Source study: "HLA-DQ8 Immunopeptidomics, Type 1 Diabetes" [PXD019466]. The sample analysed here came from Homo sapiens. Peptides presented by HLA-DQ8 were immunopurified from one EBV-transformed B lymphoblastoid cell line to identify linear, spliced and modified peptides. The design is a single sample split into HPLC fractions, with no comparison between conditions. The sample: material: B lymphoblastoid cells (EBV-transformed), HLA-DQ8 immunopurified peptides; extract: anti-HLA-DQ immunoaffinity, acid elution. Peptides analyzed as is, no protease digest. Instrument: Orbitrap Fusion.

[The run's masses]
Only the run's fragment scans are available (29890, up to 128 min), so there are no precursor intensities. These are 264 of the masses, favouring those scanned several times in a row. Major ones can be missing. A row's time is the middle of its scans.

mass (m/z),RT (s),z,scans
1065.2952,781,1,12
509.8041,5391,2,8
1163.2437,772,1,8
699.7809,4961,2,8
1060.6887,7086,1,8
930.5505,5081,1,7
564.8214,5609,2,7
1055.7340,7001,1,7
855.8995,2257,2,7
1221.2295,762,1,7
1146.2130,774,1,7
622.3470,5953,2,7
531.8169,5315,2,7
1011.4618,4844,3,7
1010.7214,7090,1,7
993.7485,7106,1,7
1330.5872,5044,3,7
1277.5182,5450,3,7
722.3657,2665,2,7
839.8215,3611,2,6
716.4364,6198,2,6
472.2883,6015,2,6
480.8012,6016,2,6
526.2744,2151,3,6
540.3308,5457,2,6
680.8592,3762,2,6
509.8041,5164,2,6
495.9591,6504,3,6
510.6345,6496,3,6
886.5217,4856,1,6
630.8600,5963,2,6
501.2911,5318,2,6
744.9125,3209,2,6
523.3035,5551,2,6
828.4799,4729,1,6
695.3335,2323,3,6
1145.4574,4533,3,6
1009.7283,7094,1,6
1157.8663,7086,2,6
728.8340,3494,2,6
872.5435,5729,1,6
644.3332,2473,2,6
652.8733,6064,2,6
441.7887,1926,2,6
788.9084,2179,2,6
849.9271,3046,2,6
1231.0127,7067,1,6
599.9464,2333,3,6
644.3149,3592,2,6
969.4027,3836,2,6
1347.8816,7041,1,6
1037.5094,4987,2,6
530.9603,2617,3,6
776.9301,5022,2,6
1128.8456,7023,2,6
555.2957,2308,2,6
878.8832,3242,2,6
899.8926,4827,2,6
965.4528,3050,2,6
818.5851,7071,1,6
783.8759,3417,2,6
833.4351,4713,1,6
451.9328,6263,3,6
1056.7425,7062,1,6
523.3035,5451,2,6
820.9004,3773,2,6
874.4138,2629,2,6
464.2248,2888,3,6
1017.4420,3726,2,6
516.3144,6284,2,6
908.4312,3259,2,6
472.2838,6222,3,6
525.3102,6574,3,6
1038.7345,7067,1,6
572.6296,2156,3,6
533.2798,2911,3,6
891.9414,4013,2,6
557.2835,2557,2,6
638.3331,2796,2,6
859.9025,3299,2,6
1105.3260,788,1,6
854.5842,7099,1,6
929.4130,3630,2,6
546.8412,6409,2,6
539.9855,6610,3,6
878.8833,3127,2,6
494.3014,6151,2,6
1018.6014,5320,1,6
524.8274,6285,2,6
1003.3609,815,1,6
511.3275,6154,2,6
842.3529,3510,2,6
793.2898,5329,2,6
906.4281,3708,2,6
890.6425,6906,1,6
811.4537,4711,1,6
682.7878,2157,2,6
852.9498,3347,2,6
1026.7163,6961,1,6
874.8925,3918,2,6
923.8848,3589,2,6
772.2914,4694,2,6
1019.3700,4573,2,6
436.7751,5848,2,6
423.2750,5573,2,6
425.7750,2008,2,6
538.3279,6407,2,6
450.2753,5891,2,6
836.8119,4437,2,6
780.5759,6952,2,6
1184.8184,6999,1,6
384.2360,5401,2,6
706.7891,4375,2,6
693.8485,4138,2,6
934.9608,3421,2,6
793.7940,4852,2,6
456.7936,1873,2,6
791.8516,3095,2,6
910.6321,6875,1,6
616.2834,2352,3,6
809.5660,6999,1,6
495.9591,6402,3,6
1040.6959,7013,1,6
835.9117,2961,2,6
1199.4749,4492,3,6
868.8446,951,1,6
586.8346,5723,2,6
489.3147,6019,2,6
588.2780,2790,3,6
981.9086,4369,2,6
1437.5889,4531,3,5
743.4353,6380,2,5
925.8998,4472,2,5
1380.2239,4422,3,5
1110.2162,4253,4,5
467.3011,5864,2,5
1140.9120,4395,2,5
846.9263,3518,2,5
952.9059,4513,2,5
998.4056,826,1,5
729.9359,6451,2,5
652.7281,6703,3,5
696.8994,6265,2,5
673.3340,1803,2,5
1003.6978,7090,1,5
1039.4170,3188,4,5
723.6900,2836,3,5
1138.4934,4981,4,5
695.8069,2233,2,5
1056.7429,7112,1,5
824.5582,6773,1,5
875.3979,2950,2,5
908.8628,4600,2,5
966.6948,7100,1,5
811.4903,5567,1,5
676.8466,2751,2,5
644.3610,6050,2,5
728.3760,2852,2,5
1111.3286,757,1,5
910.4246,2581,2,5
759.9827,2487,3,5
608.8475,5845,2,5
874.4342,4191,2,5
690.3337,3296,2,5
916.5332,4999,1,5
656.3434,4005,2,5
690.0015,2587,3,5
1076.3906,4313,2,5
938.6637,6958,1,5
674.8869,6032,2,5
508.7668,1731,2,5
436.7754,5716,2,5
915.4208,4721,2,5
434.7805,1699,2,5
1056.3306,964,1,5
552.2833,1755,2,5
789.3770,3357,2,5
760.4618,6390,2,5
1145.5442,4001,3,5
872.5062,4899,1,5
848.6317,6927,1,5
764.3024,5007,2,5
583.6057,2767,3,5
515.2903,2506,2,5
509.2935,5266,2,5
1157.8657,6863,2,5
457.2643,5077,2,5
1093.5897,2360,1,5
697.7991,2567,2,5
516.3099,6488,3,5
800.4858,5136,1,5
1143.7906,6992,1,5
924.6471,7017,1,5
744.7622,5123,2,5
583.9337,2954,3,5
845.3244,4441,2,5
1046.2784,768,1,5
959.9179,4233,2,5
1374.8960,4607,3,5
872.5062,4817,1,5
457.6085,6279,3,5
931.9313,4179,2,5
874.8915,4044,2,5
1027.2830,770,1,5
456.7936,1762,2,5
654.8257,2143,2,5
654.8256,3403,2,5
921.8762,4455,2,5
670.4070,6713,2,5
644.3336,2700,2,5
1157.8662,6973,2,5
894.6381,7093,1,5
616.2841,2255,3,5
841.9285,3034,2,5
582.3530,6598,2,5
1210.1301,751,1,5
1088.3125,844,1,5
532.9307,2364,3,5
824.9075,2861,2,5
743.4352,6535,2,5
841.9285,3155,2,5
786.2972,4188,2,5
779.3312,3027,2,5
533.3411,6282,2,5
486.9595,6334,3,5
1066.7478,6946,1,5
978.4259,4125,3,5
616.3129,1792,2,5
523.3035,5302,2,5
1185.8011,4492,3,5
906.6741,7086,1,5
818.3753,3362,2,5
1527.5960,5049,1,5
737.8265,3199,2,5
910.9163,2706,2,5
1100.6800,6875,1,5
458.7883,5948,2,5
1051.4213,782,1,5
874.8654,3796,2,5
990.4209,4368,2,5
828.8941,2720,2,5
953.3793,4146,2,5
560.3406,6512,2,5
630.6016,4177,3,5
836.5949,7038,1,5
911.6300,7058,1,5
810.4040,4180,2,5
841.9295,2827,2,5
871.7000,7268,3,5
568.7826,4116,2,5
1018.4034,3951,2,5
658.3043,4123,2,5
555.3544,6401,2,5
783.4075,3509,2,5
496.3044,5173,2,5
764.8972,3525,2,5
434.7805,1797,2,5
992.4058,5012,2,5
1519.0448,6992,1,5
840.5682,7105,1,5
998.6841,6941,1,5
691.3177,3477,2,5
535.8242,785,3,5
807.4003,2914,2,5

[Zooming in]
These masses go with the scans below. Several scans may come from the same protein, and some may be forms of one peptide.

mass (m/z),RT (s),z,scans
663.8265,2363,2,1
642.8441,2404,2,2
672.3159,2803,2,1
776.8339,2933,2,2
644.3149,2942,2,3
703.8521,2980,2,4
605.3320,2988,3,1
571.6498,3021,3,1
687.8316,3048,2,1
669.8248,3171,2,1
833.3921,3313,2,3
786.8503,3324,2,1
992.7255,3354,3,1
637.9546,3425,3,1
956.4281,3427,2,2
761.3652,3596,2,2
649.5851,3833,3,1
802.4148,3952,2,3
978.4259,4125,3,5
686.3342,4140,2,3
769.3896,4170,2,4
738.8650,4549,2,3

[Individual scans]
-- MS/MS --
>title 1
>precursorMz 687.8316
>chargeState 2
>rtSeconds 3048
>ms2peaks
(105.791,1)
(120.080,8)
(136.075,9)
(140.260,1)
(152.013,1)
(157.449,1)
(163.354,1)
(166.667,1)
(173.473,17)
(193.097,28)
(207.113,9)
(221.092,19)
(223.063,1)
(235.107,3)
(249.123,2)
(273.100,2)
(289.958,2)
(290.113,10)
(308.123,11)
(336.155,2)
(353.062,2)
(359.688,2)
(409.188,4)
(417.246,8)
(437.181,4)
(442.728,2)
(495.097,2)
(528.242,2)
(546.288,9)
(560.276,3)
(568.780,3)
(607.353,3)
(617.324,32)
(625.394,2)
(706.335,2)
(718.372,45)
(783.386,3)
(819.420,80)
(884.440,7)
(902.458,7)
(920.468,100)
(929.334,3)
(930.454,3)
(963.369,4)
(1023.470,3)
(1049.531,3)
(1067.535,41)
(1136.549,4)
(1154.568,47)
Fragment matches: 417.25 y3, 546.29 y4, 617.32 y5, 718.37 y6, 359.69 y6^2, 819.42 y7, 920.47 y8, 1067.54 y9, 1154.57 y10, 221.09 b2, 308.12 b3, 902.46 y8-H2O, 1049.53 y9-H2O, 1136.55 y10-H2O, 568.78 y10-H2O^2, 290.11 b3-H2O, 437.18 b4-H2O, 193.10 a2, 207.11 internal SF-CO, 235.11 internal SF, 249.12 internal FT, 336.16 internal SFT, 120.08 F immonium, 136.08 Y immonium
Best candidate: GYSFTTTAEREI (confident, 99%)

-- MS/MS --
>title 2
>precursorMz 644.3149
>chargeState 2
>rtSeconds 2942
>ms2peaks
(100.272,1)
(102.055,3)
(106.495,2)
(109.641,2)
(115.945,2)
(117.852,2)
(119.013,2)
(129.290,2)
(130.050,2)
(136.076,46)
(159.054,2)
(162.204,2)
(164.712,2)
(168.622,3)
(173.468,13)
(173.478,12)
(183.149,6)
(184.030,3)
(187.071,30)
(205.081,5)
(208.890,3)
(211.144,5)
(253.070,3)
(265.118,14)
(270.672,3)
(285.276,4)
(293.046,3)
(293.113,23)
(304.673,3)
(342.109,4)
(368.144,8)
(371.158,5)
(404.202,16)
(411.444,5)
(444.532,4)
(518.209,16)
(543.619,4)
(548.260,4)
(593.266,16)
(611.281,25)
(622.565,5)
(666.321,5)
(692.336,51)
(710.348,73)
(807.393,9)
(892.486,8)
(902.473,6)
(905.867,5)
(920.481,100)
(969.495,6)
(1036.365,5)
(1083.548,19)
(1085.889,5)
Fragment matches: 205.08 y2, 368.14 y3, 611.28 b6, 710.35 b7, 807.39 b8, 404.20 b8^2, 920.48 b9, 1083.55 b10, 187.07 y2-H2O, 593.27 b6-H2O, 692.34 b7-H2O, 902.47 b9-H2O, 892.49 a9, 183.15 internal PI-CO, 211.14 internal PI, 265.12 internal YE-CO, 293.11 internal YE, 102.06 E immonium, 136.08 Y immonium
Best candidate: DGVTHTVPIYEG (probable, 90%)

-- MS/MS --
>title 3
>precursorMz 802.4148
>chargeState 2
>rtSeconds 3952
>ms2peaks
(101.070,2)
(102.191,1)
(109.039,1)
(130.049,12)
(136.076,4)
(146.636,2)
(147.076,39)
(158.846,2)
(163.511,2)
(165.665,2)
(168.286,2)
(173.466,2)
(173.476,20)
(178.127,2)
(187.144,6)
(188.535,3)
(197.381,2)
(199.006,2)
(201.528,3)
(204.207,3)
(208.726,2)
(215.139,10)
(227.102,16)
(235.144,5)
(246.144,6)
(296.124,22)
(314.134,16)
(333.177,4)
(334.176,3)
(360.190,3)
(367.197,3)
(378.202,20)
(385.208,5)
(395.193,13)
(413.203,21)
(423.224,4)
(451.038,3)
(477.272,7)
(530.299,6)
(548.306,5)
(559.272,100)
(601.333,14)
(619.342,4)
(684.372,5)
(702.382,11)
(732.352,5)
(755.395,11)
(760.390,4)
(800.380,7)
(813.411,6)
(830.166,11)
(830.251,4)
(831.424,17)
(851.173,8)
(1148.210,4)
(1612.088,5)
Fragment matches: 147.08 y1, 246.14 y2, 333.18 y3, 559.27 y5, 755.40 y7, 215.14 b2, 378.20 b3, 477.27 b4, 548.31 b5, 619.34 b6, 130.05 y1-NH3, 360.19 b3-H2O, 530.30 b5-H2O, 601.33 b6-H2O, 702.38 b7-H2O, 831.42 b8-H2O, 187.14 a2, 227.10 internal EP, 296.12 internal PES-H2O, 314.13 internal PES, 334.18 internal YVA, 413.20 internal VPES, 423.22 internal EPVP, 101.07 Q immonium, 136.08 Y immonium
Best candidate: TIYVAATEPVPESVQ (confident, 99%)

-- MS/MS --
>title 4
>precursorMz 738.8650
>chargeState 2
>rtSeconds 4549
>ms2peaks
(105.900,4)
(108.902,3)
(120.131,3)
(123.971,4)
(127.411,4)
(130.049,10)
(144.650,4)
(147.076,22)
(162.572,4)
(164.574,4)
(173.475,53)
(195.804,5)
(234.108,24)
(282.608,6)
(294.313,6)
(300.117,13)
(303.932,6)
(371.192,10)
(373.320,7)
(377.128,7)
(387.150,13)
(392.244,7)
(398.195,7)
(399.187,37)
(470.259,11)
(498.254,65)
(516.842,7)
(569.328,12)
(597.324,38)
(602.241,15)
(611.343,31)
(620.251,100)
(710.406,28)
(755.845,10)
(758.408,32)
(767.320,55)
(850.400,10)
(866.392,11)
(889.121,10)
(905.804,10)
Fragment matches: 147.08 y1, 234.11 y2, 620.25 y6, 767.32 y7, 399.19 b4, 498.25 b5, 597.32 b6, 710.41 b7, 130.05 y1-NH3, 602.24 y6-H2O, 371.19 a4, 470.26 a5, 569.33 a6, 300.12 internal PSD, 377.13 internal SSDS, 387.15 internal PSSD, 611.34 internal PSDVVI
Best candidate: VPSDVVIFPSSDSQ (confident, 99%)

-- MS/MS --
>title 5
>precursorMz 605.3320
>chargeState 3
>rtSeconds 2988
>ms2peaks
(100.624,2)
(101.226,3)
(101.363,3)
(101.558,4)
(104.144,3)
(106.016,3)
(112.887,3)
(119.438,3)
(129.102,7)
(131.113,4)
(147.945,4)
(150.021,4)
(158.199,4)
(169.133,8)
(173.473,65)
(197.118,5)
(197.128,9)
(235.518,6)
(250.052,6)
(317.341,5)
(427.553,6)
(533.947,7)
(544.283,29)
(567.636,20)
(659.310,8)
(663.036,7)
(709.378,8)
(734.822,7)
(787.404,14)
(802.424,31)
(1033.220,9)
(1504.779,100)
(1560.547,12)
Fragment matches: 544.28 y5, 659.31 y6, 787.40 y7, 709.38 y13^2, 1504.78 y14, 802.42 y15^2, 567.64 y16^3, 169.13 internal PV-CO, 197.13 internal PV
Best candidate: LPVSEGVFVVKDPNGRT (probable, 90%)

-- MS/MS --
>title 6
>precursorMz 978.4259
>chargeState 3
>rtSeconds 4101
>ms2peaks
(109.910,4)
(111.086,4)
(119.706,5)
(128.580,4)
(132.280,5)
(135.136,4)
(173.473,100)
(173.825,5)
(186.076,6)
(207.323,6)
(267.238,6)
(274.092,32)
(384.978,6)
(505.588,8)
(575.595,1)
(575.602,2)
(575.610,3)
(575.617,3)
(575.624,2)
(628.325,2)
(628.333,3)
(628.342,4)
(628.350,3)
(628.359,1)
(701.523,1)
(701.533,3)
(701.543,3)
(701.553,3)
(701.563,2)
Fragment matches: none
Best candidate: unknown

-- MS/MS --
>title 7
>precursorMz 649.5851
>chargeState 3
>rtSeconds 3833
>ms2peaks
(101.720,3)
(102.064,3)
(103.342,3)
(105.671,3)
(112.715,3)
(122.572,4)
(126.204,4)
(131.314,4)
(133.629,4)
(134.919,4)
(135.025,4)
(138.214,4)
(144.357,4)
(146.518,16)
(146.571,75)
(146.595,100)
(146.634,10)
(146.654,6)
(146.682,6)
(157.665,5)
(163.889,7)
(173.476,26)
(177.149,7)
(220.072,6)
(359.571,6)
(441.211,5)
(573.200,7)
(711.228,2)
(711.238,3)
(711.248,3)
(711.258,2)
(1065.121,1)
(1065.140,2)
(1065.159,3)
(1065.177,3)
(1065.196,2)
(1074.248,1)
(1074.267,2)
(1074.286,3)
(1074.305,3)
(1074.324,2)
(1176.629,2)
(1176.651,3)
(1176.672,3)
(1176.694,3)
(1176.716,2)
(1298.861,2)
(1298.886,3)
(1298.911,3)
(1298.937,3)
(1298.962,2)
Fragment matches: none
Best candidate: unidentified

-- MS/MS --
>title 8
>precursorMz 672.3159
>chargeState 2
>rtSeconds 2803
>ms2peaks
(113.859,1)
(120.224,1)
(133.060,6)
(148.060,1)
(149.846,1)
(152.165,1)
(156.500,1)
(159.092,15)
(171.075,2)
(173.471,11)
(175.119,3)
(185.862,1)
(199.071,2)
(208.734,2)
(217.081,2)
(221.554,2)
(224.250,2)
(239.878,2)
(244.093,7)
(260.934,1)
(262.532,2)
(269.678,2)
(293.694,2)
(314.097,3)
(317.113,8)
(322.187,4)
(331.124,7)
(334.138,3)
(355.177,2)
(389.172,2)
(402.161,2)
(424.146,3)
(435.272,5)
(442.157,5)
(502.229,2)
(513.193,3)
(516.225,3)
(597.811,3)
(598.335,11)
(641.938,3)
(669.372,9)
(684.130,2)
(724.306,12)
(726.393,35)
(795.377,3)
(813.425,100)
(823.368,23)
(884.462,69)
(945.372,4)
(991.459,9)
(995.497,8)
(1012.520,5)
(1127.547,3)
Fragment matches: 175.12 y1, 322.19 y2, 435.27 y3, 598.34 y4, 669.37 y5, 726.39 y6, 813.43 y7, 884.46 y8, 1012.52 y9, 1127.55 y10, 217.08 b2, 995.50 y9-NH3, 199.07 b2-H2O, 314.10 b3-H2O, 442.16 b4-H2O, 513.19 b5-H2O, 244.09 internal DQ, 331.12 internal SDQ, 402.16 internal SDQA
Best candidate: ESDQASGAYIFR (confident, 99%)

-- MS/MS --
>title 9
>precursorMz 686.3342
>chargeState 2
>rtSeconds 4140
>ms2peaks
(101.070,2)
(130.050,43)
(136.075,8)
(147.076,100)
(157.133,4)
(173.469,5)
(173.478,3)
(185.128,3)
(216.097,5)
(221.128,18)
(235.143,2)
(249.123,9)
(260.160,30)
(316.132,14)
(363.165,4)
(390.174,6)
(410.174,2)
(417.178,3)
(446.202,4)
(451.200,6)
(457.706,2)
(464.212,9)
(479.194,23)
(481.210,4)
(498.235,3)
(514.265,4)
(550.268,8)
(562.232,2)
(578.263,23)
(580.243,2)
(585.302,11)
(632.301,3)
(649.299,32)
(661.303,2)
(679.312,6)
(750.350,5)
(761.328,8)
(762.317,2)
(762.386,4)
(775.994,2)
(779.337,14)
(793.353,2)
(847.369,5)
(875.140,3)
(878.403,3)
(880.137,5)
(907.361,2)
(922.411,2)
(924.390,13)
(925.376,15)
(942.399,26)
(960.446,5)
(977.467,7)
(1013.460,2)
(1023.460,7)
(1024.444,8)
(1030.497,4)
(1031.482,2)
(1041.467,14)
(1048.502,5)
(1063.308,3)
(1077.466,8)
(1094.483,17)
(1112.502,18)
Fragment matches: 147.08 y1, 260.16 y2, 249.12 b2, 363.17 b3, 464.21 b4, 632.30 b6, 779.34 b7, 942.40 b8, 1041.47 b9, 1112.50 b10, 130.05 y1-NH3, 446.20 b4-H2O, 761.33 b7-H2O, 762.32 b7-NH3, 878.40 b8-CH4SO, 924.39 b8-H2O, 925.38 b8-NH3, 977.47 b9-CH4SO, 1023.46 b9-H2O, 1024.44 b9-NH3, 1048.50 b10-CH4SO, 221.13 a2, 157.13 internal AI-CO, 185.13 internal AI, 216.10 internal NT, 316.13 internal PAM(+15.99), 410.17 internal M(+15.99)YV, 417.18 internal TPAM(+15.99), 479.19 internal PAM(+15.99)Y, 481.21 internal AM(+15.99)YV, 578.26 internal PAM(+15.99)YV, 649.30 internal PAM(+15.99)YVA, 101.07 Q immonium, 136.08 Y immonium
Best candidate: TFNTPAM(+15.99)YVAIQ (confident, 99%)

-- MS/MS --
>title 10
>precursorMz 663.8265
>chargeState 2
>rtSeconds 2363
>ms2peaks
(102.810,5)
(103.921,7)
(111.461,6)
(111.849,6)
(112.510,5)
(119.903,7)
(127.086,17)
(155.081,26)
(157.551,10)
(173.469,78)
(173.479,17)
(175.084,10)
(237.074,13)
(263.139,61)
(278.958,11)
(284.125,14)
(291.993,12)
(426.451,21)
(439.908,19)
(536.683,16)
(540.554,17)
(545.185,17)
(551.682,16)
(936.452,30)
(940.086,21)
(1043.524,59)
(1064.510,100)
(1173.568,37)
Fragment matches: 263.14 y2, 1043.52 y10, 155.08 b2, 284.13 b3, 936.45 b10, 1064.51 b11, 127.09 a2
Best candidate: GPEGGGVRPEQPF (probable, 90%)

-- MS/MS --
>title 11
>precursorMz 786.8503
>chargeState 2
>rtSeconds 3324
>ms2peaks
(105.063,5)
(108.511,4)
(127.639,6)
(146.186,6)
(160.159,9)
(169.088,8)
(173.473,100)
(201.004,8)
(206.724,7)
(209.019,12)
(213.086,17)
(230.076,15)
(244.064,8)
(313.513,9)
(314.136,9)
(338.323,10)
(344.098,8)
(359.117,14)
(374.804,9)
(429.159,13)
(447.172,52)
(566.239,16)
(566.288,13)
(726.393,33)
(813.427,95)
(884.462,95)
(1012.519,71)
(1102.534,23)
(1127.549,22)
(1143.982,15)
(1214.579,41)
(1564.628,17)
Against scan 8, the neutral mass is about 229.07 Da heavier. Recurring here: that scan's y6, y7, y8, y9 and y10.
Fragment matches: 726.39 y6, 813.43 y7, 884.46 y8, 1012.52 y9, 1127.55 y10, 1214.58 y11, 230.08 b2, 359.12 b3
Best candidate: DNESDQASGAYIFR (confident, 99%)

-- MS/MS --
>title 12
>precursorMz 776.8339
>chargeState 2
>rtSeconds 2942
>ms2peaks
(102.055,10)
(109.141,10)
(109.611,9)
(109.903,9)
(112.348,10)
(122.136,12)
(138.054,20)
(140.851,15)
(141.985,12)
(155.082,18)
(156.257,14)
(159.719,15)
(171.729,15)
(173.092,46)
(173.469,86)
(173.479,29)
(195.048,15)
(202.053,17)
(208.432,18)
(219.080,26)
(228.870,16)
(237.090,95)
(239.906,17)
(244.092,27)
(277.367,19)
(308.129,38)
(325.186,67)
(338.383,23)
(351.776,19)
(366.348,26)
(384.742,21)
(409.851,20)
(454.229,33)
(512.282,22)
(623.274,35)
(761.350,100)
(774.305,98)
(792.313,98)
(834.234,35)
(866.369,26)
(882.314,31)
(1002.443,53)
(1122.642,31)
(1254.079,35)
Fragment matches: 237.09 y2, 308.13 y3, 761.35 y7, 155.08 b2, 792.31 b9, 1002.44 b11, 173.09 y2-CH4SO, 219.08 y2-H2O, 774.31 b9-H2O, 325.19 internal PLN, 454.23 internal PLNE, 102.06 E immonium
Best candidate: GPYGSGDSAPLNEAM(+15.99)A (probable, 90%)

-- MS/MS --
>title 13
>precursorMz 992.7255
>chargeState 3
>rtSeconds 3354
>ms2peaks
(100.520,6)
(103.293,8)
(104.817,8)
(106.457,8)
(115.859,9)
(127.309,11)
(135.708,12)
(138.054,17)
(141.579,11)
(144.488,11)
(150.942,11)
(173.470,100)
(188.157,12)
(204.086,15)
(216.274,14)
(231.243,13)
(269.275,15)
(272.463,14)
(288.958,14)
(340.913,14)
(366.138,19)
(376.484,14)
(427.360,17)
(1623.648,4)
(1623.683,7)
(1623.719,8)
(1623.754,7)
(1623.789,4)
Fragment matches: none
Best candidate: no peptide assigned

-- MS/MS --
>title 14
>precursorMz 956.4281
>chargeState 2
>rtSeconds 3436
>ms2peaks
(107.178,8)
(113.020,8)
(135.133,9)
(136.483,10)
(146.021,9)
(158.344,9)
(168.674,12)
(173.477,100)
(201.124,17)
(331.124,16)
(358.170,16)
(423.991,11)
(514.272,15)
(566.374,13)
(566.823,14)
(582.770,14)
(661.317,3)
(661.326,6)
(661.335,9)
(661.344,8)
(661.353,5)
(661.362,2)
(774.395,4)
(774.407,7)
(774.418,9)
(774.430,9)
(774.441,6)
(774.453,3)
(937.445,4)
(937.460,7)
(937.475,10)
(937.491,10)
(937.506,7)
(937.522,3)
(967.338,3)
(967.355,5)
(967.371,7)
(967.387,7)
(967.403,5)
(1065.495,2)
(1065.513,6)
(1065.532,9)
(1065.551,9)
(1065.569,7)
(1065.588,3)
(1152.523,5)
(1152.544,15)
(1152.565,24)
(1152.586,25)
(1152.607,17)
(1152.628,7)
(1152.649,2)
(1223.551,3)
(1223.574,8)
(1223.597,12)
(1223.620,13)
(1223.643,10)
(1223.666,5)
Relative to scan 11, the neutral mass is about 339.16 Da heavier. Moved by the same mass: scan 11's y6 to 1065.55 (y9 here), y7 to 1152.59 (y10 here), y8 to 1223.62 (y11 here).
Fragment matches: 358.17 y3, 514.27 y4, 661.34 y5, 774.43 y6, 937.49 y7, 1065.55 y9, 1152.59 y10, 1223.62 y11, 331.12 a3
Best candidate: DNESDQASGAYIFRPNQ (confident, 99%)

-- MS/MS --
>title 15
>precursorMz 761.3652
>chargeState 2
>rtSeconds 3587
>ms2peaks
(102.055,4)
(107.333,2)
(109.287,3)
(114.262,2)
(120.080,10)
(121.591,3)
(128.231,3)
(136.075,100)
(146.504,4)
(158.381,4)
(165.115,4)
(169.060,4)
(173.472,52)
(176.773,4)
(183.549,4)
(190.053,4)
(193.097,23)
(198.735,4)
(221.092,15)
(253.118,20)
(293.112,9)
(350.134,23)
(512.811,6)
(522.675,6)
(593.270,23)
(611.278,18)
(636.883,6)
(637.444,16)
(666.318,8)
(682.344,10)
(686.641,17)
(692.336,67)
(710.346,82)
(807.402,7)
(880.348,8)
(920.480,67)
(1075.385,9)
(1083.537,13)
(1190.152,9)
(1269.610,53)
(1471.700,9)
Relative to scan 2, this peptide measures about 234.10 Da heavier. The peaks in common include that scan's b6, b7, b8, b9 and b10.
Fragment matches: 253.12 y2, 611.28 b6, 710.35 b7, 807.40 b8, 920.48 b9, 1083.54 b10, 1269.61 b12, 593.27 b6-H2O, 692.34 b7-H2O, 193.10 internal GY-CO, 221.09 internal GY, 293.11 internal YE, 350.13 internal YEG, 102.06 E immonium, 136.08 Y immonium
Best candidate: DGVTHTVPIYEGYA (probable, 90%)

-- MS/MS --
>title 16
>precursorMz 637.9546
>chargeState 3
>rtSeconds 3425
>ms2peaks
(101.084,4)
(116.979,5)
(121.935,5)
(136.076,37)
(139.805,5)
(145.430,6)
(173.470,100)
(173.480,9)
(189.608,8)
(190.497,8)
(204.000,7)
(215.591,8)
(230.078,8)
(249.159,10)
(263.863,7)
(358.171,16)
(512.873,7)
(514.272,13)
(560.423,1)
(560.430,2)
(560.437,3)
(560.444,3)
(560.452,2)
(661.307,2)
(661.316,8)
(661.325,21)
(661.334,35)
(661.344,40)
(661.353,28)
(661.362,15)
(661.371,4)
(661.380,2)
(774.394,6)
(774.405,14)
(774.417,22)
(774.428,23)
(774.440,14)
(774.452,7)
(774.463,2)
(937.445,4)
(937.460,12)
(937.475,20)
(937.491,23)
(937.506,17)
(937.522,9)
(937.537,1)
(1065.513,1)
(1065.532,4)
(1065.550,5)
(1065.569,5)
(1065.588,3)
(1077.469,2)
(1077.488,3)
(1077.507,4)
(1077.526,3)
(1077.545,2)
The same neutral mass as scan 14, at another charge and at about the same time. The peaks in common include scan 14's y3, y4, y5, y6, y7 and y9.
Fragment matches: 358.17 y3, 514.27 y4, 661.34 y5, 774.43 y6, 937.49 y7, 1065.55 y9, 230.08 b2, 136.08 Y immonium
Best candidate: DNESDQASGAYIFRPNQ (probable, 90%)

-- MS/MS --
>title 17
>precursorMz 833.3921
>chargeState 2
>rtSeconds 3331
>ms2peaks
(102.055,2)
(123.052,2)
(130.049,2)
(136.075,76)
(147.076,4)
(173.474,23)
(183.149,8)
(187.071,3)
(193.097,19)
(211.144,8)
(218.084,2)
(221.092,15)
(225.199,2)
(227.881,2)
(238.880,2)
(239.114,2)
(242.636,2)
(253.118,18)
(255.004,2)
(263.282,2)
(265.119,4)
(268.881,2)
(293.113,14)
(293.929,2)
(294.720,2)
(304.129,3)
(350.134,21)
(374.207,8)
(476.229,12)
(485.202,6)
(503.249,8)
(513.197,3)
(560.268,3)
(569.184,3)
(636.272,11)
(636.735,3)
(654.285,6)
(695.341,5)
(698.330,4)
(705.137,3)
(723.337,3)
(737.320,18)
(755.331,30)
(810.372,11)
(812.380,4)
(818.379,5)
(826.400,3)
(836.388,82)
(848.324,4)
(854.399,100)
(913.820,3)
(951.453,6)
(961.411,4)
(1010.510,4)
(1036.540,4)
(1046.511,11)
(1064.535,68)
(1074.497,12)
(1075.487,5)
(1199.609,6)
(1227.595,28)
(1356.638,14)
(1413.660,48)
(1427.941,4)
Against scan 15, the neutral mass is about 144.05 Da heavier. Recurring here: that scan's y2. Shifted by that mass: scan 15's b6 to 755.33 (b8 here), b7 to 854.40 (b9 here), b8 to 951.45 (b10 here), b9 to 1064.54 (b11 here), b10 to 1227.60 (b12 here).
Fragment matches: 253.12 y2, 812.38 y7, 654.29 b7, 755.33 b8, 854.40 b9, 951.45 b10, 476.23 b10^2, 1064.54 b11, 1227.60 b12, 1356.64 b13, 1413.66 b14, 636.27 b7-H2O, 737.32 b8-H2O, 836.39 b9-H2O, 698.33 b14-H2O^2, 826.40 a9, 1036.54 a11, 1199.61 a12, 183.15 internal PI-CO, 187.07 internal EG, 193.10 internal GY-CO, 211.14 internal PI, 221.09 internal GY, 239.11 internal TH, 265.12 internal YE-CO, 293.11 internal YE, 350.13 internal YEG, 374.21 internal PIY, 503.25 internal PIYE, 513.20 internal YEGY, 560.27 internal PIYEG, 723.34 internal PIYEGY, 102.06 E immonium, 136.08 Y immonium
Best candidate: SGDGVTHTVPIYEGYA (confident, 99%)

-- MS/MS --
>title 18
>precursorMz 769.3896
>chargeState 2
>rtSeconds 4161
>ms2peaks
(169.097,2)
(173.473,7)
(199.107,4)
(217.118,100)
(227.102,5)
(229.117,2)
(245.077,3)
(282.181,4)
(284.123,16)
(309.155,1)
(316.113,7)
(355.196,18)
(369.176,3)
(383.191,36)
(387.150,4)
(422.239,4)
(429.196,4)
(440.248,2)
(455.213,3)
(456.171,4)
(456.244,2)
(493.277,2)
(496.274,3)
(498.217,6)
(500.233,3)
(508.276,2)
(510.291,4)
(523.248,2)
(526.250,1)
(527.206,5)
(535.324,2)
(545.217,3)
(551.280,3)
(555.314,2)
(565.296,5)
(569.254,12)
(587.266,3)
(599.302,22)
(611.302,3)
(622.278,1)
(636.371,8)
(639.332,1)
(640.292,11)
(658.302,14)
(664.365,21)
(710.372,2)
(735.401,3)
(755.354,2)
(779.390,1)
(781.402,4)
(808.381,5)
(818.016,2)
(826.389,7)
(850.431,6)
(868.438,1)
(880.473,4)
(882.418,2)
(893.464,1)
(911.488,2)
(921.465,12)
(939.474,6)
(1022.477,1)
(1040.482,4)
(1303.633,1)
Fragment matches: 217.12 y2, 599.30 y6, 880.47 y9, 229.12 b2, 429.20 b4, 500.23 b5, 587.27 b6, 658.30 b7, 755.35 b8, 826.39 b9, 939.47 b10, 199.11 y2-H2O, 355.20 y4-H2O, 569.25 b6-H2O, 640.29 b7-H2O, 808.38 b9-H2O, 921.47 b10-H2O, 169.10 internal AP, 227.10 internal PE, 245.08 internal DE, 282.18 internal PAI, 284.12 internal PEG, 316.11 internal DEA, 383.19 internal PEGV, 387.15 internal DEAA, 508.28 internal PAIPE, 565.30 internal PAIPEG
Best candidate: LDEAASAPAIPEGVPT (confident, 99%)

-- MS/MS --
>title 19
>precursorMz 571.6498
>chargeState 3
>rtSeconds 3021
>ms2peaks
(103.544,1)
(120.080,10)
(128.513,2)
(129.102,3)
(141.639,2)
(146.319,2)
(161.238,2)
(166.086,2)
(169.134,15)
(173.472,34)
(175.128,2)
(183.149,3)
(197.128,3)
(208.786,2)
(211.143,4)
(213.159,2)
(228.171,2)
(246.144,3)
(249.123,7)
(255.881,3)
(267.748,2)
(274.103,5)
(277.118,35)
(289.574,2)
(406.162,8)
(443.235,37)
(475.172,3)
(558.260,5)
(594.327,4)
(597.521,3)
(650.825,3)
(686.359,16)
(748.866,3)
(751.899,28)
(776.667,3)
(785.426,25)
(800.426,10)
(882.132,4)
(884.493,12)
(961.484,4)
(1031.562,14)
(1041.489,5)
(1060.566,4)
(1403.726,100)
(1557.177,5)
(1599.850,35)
Relative to scan 5, the neutral mass is about 101.05 Da lighter. Shifted by that mass, divided by the ion's charge: that scan's y5 to 443.24 (y4 here), y6 to 558.26 (y5 here), y7 to 686.36 (y6 here), y14 to 1403.73 (y13 here), y15^2 to 751.90 (y14^2 here).
Fragment matches: 443.24 y4, 558.26 y5, 686.36 y6, 785.43 y7, 884.49 y8, 1031.56 y9, 594.33 y11^2, 1403.73 y13, 751.90 y14^2, 1599.85 y15, 800.43 y15^2, 211.14 b2, 183.15 a2, 169.13 internal PV-CO, 197.13 internal PV, 228.17 internal VK, 274.10 internal SEG, 120.08 F immonium
Best candidate: LPVSEGVFVVKDPNGR (confident, 99%)

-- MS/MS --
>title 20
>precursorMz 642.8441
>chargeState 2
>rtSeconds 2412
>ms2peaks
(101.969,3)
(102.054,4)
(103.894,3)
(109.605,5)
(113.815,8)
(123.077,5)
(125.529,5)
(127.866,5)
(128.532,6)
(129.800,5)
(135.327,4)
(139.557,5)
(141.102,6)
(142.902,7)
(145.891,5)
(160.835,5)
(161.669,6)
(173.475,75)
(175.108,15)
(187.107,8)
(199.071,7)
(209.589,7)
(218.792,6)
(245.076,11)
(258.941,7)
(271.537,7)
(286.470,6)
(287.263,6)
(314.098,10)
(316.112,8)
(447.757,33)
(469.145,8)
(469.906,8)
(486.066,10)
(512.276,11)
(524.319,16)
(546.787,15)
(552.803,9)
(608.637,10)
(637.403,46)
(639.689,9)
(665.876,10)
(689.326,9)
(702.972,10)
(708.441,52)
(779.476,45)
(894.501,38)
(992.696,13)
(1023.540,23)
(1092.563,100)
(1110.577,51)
Fragment matches: 175.11 y2, 524.32 b6, 637.40 b7, 708.44 b8, 779.48 b9, 894.50 b10, 447.76 b10^2, 1023.54 b11, 512.28 b11^2, 1110.58 b12, 1092.56 b12-H2O, 546.79 b12-H2O^2, 141.10 a2, 187.11 internal SV, 245.08 internal DE, 316.11 internal ADE, 102.05 E immonium
Best candidate: APGKGILAADESVG (confident, 99%)

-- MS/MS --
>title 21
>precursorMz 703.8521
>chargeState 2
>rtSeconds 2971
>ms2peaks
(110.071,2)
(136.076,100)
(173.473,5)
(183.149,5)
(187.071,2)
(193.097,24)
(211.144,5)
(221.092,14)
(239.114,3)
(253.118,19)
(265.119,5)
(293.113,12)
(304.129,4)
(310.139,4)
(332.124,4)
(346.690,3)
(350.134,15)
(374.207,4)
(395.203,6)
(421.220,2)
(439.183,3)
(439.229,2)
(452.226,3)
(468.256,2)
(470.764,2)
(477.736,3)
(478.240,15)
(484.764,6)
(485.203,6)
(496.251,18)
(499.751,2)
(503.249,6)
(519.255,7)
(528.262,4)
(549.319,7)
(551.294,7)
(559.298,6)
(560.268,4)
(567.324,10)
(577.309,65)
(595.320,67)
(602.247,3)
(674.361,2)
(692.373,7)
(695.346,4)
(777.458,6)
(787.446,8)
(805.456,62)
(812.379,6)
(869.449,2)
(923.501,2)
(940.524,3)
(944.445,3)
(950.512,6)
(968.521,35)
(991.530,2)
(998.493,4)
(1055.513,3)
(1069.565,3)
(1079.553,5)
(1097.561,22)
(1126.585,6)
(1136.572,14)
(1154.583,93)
Against scan 15, the neutral mass is about 115.03 Da lighter. Shared peaks include that scan's y2. Moved by the same mass: that scan's b6 to 496.25 (b5 here), b7 to 595.32 (b6 here), b8 to 692.37 (b7 here), b9 to 805.46 (b8 here), b10 to 968.52 (b9 here).
Fragment matches: 253.12 y2, 310.14 y3, 439.18 y4, 602.25 y5, 812.38 y7, 395.20 b4, 496.25 b5, 595.32 b6, 692.37 b7, 346.69 b7^2, 805.46 b8, 968.52 b9, 484.76 b9^2, 1097.56 b10, 1154.58 b11, 478.24 b5-H2O, 577.31 b6-H2O, 674.36 b7-H2O, 787.45 b8-H2O, 950.51 b9-H2O, 1079.55 b10-H2O, 1136.57 b11-H2O, 468.26 a5, 567.32 a6, 777.46 a8, 940.52 a9, 1069.57 a10, 1126.59 a11, 183.15 internal PI-CO, 187.07 internal EG, 193.10 internal GY-CO, 211.14 internal PI, 221.09 internal GY, 239.11 internal TH, 265.12 internal YE-CO, 293.11 internal YE, 332.12 internal YEG-H2O, 350.13 internal YEG, 374.21 internal PIY, 439.23 internal VTHT, 503.25 internal PIYE, 560.27 internal PIYEG, 110.07 H immonium, 136.08 Y immonium
Best candidate: GVTHTVPIYEGYA (confident, 99%)

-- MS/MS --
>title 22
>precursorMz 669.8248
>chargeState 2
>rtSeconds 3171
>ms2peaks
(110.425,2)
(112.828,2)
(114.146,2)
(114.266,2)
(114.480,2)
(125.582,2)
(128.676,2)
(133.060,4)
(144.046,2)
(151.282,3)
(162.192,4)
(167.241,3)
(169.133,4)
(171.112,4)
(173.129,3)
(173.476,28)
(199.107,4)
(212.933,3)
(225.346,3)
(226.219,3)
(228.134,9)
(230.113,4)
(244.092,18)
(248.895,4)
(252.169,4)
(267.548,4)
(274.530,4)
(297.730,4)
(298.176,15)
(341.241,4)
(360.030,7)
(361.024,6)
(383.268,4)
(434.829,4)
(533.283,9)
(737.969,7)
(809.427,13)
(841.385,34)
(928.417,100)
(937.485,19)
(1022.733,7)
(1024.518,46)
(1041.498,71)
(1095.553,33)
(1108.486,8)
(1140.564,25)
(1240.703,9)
Fragment matches: 133.06 y1, 230.11 y2, 533.28 y4, 809.43 y6, 937.49 y8, 1024.52 y9, 1095.55 y10, 244.09 b2
Best candidate: DQASGAYIFRPN (confident, 98%)

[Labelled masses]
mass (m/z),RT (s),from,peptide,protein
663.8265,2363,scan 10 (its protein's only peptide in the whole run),GPEGGGVRPEQPF,WDR91 (rests on one peptide)
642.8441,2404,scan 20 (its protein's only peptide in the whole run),APGKGILAADESVG,ALDOC (rests on one peptide)
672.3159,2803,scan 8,ESDQASGAYIFR,MAN2B1
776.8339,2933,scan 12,GPYGSGDSAPLNEAM(+15.99)A,MAN2B1
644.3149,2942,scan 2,DGVTHTVPIYEG,ACTB (or a close relative)
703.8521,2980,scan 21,GVTHTVPIYEGYA,ACTB (or a close relative)
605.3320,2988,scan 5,LPVSEGVFVVKDPNGRT,MAN2B1
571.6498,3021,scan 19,LPVSEGVFVVKDPNGR,MAN2B1
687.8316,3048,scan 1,GYSFTTTAEREI,ACTB (or a close relative)
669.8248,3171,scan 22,DQASGAYIFRPN,MAN2B1
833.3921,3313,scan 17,SGDGVTHTVPIYEGYA,ACTB (or a close relative)
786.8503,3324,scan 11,DNESDQASGAYIFR,MAN2B1
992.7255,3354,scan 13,no label,-
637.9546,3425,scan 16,DNESDQASGAYIFRPNQ,MAN2B1
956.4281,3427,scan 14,DNESDQASGAYIFRPNQ,MAN2B1
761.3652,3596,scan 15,DGVTHTVPIYEGYA,ACTB (or a close relative)
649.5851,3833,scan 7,no label,-
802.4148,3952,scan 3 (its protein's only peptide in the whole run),TIYVAATEPVPESVQ,SLAMF1 (rests on one peptide)
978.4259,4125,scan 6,no label,-
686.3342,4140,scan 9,TFNTPAM(+15.99)YVAIQ,ACTB (or a close relative)
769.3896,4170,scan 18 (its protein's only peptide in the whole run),LDEAASAPAIPEGVPT,CHMP5 (rests on one peptide)
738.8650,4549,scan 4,VPSDVVIFPSSDSQ,MAN2B1

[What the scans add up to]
- Scans 1, 2, 9, 15, 17 and 21: 6 peptides of Actin, cytoplasmic 1 (ACTB, P60709). These scans cover residues 126-137, 155-170 and 197-208 of its 375 residues. Each could also come from a close relative.
- Scans 4, 5, 8, 11, 12, 14, 16, 19 and 22: 8 peptides of Lysosomal alpha-mannosidase (MAN2B1, O00754). These scans cover residues 426-441, 528-558 and 650-666 of its 1011 residues.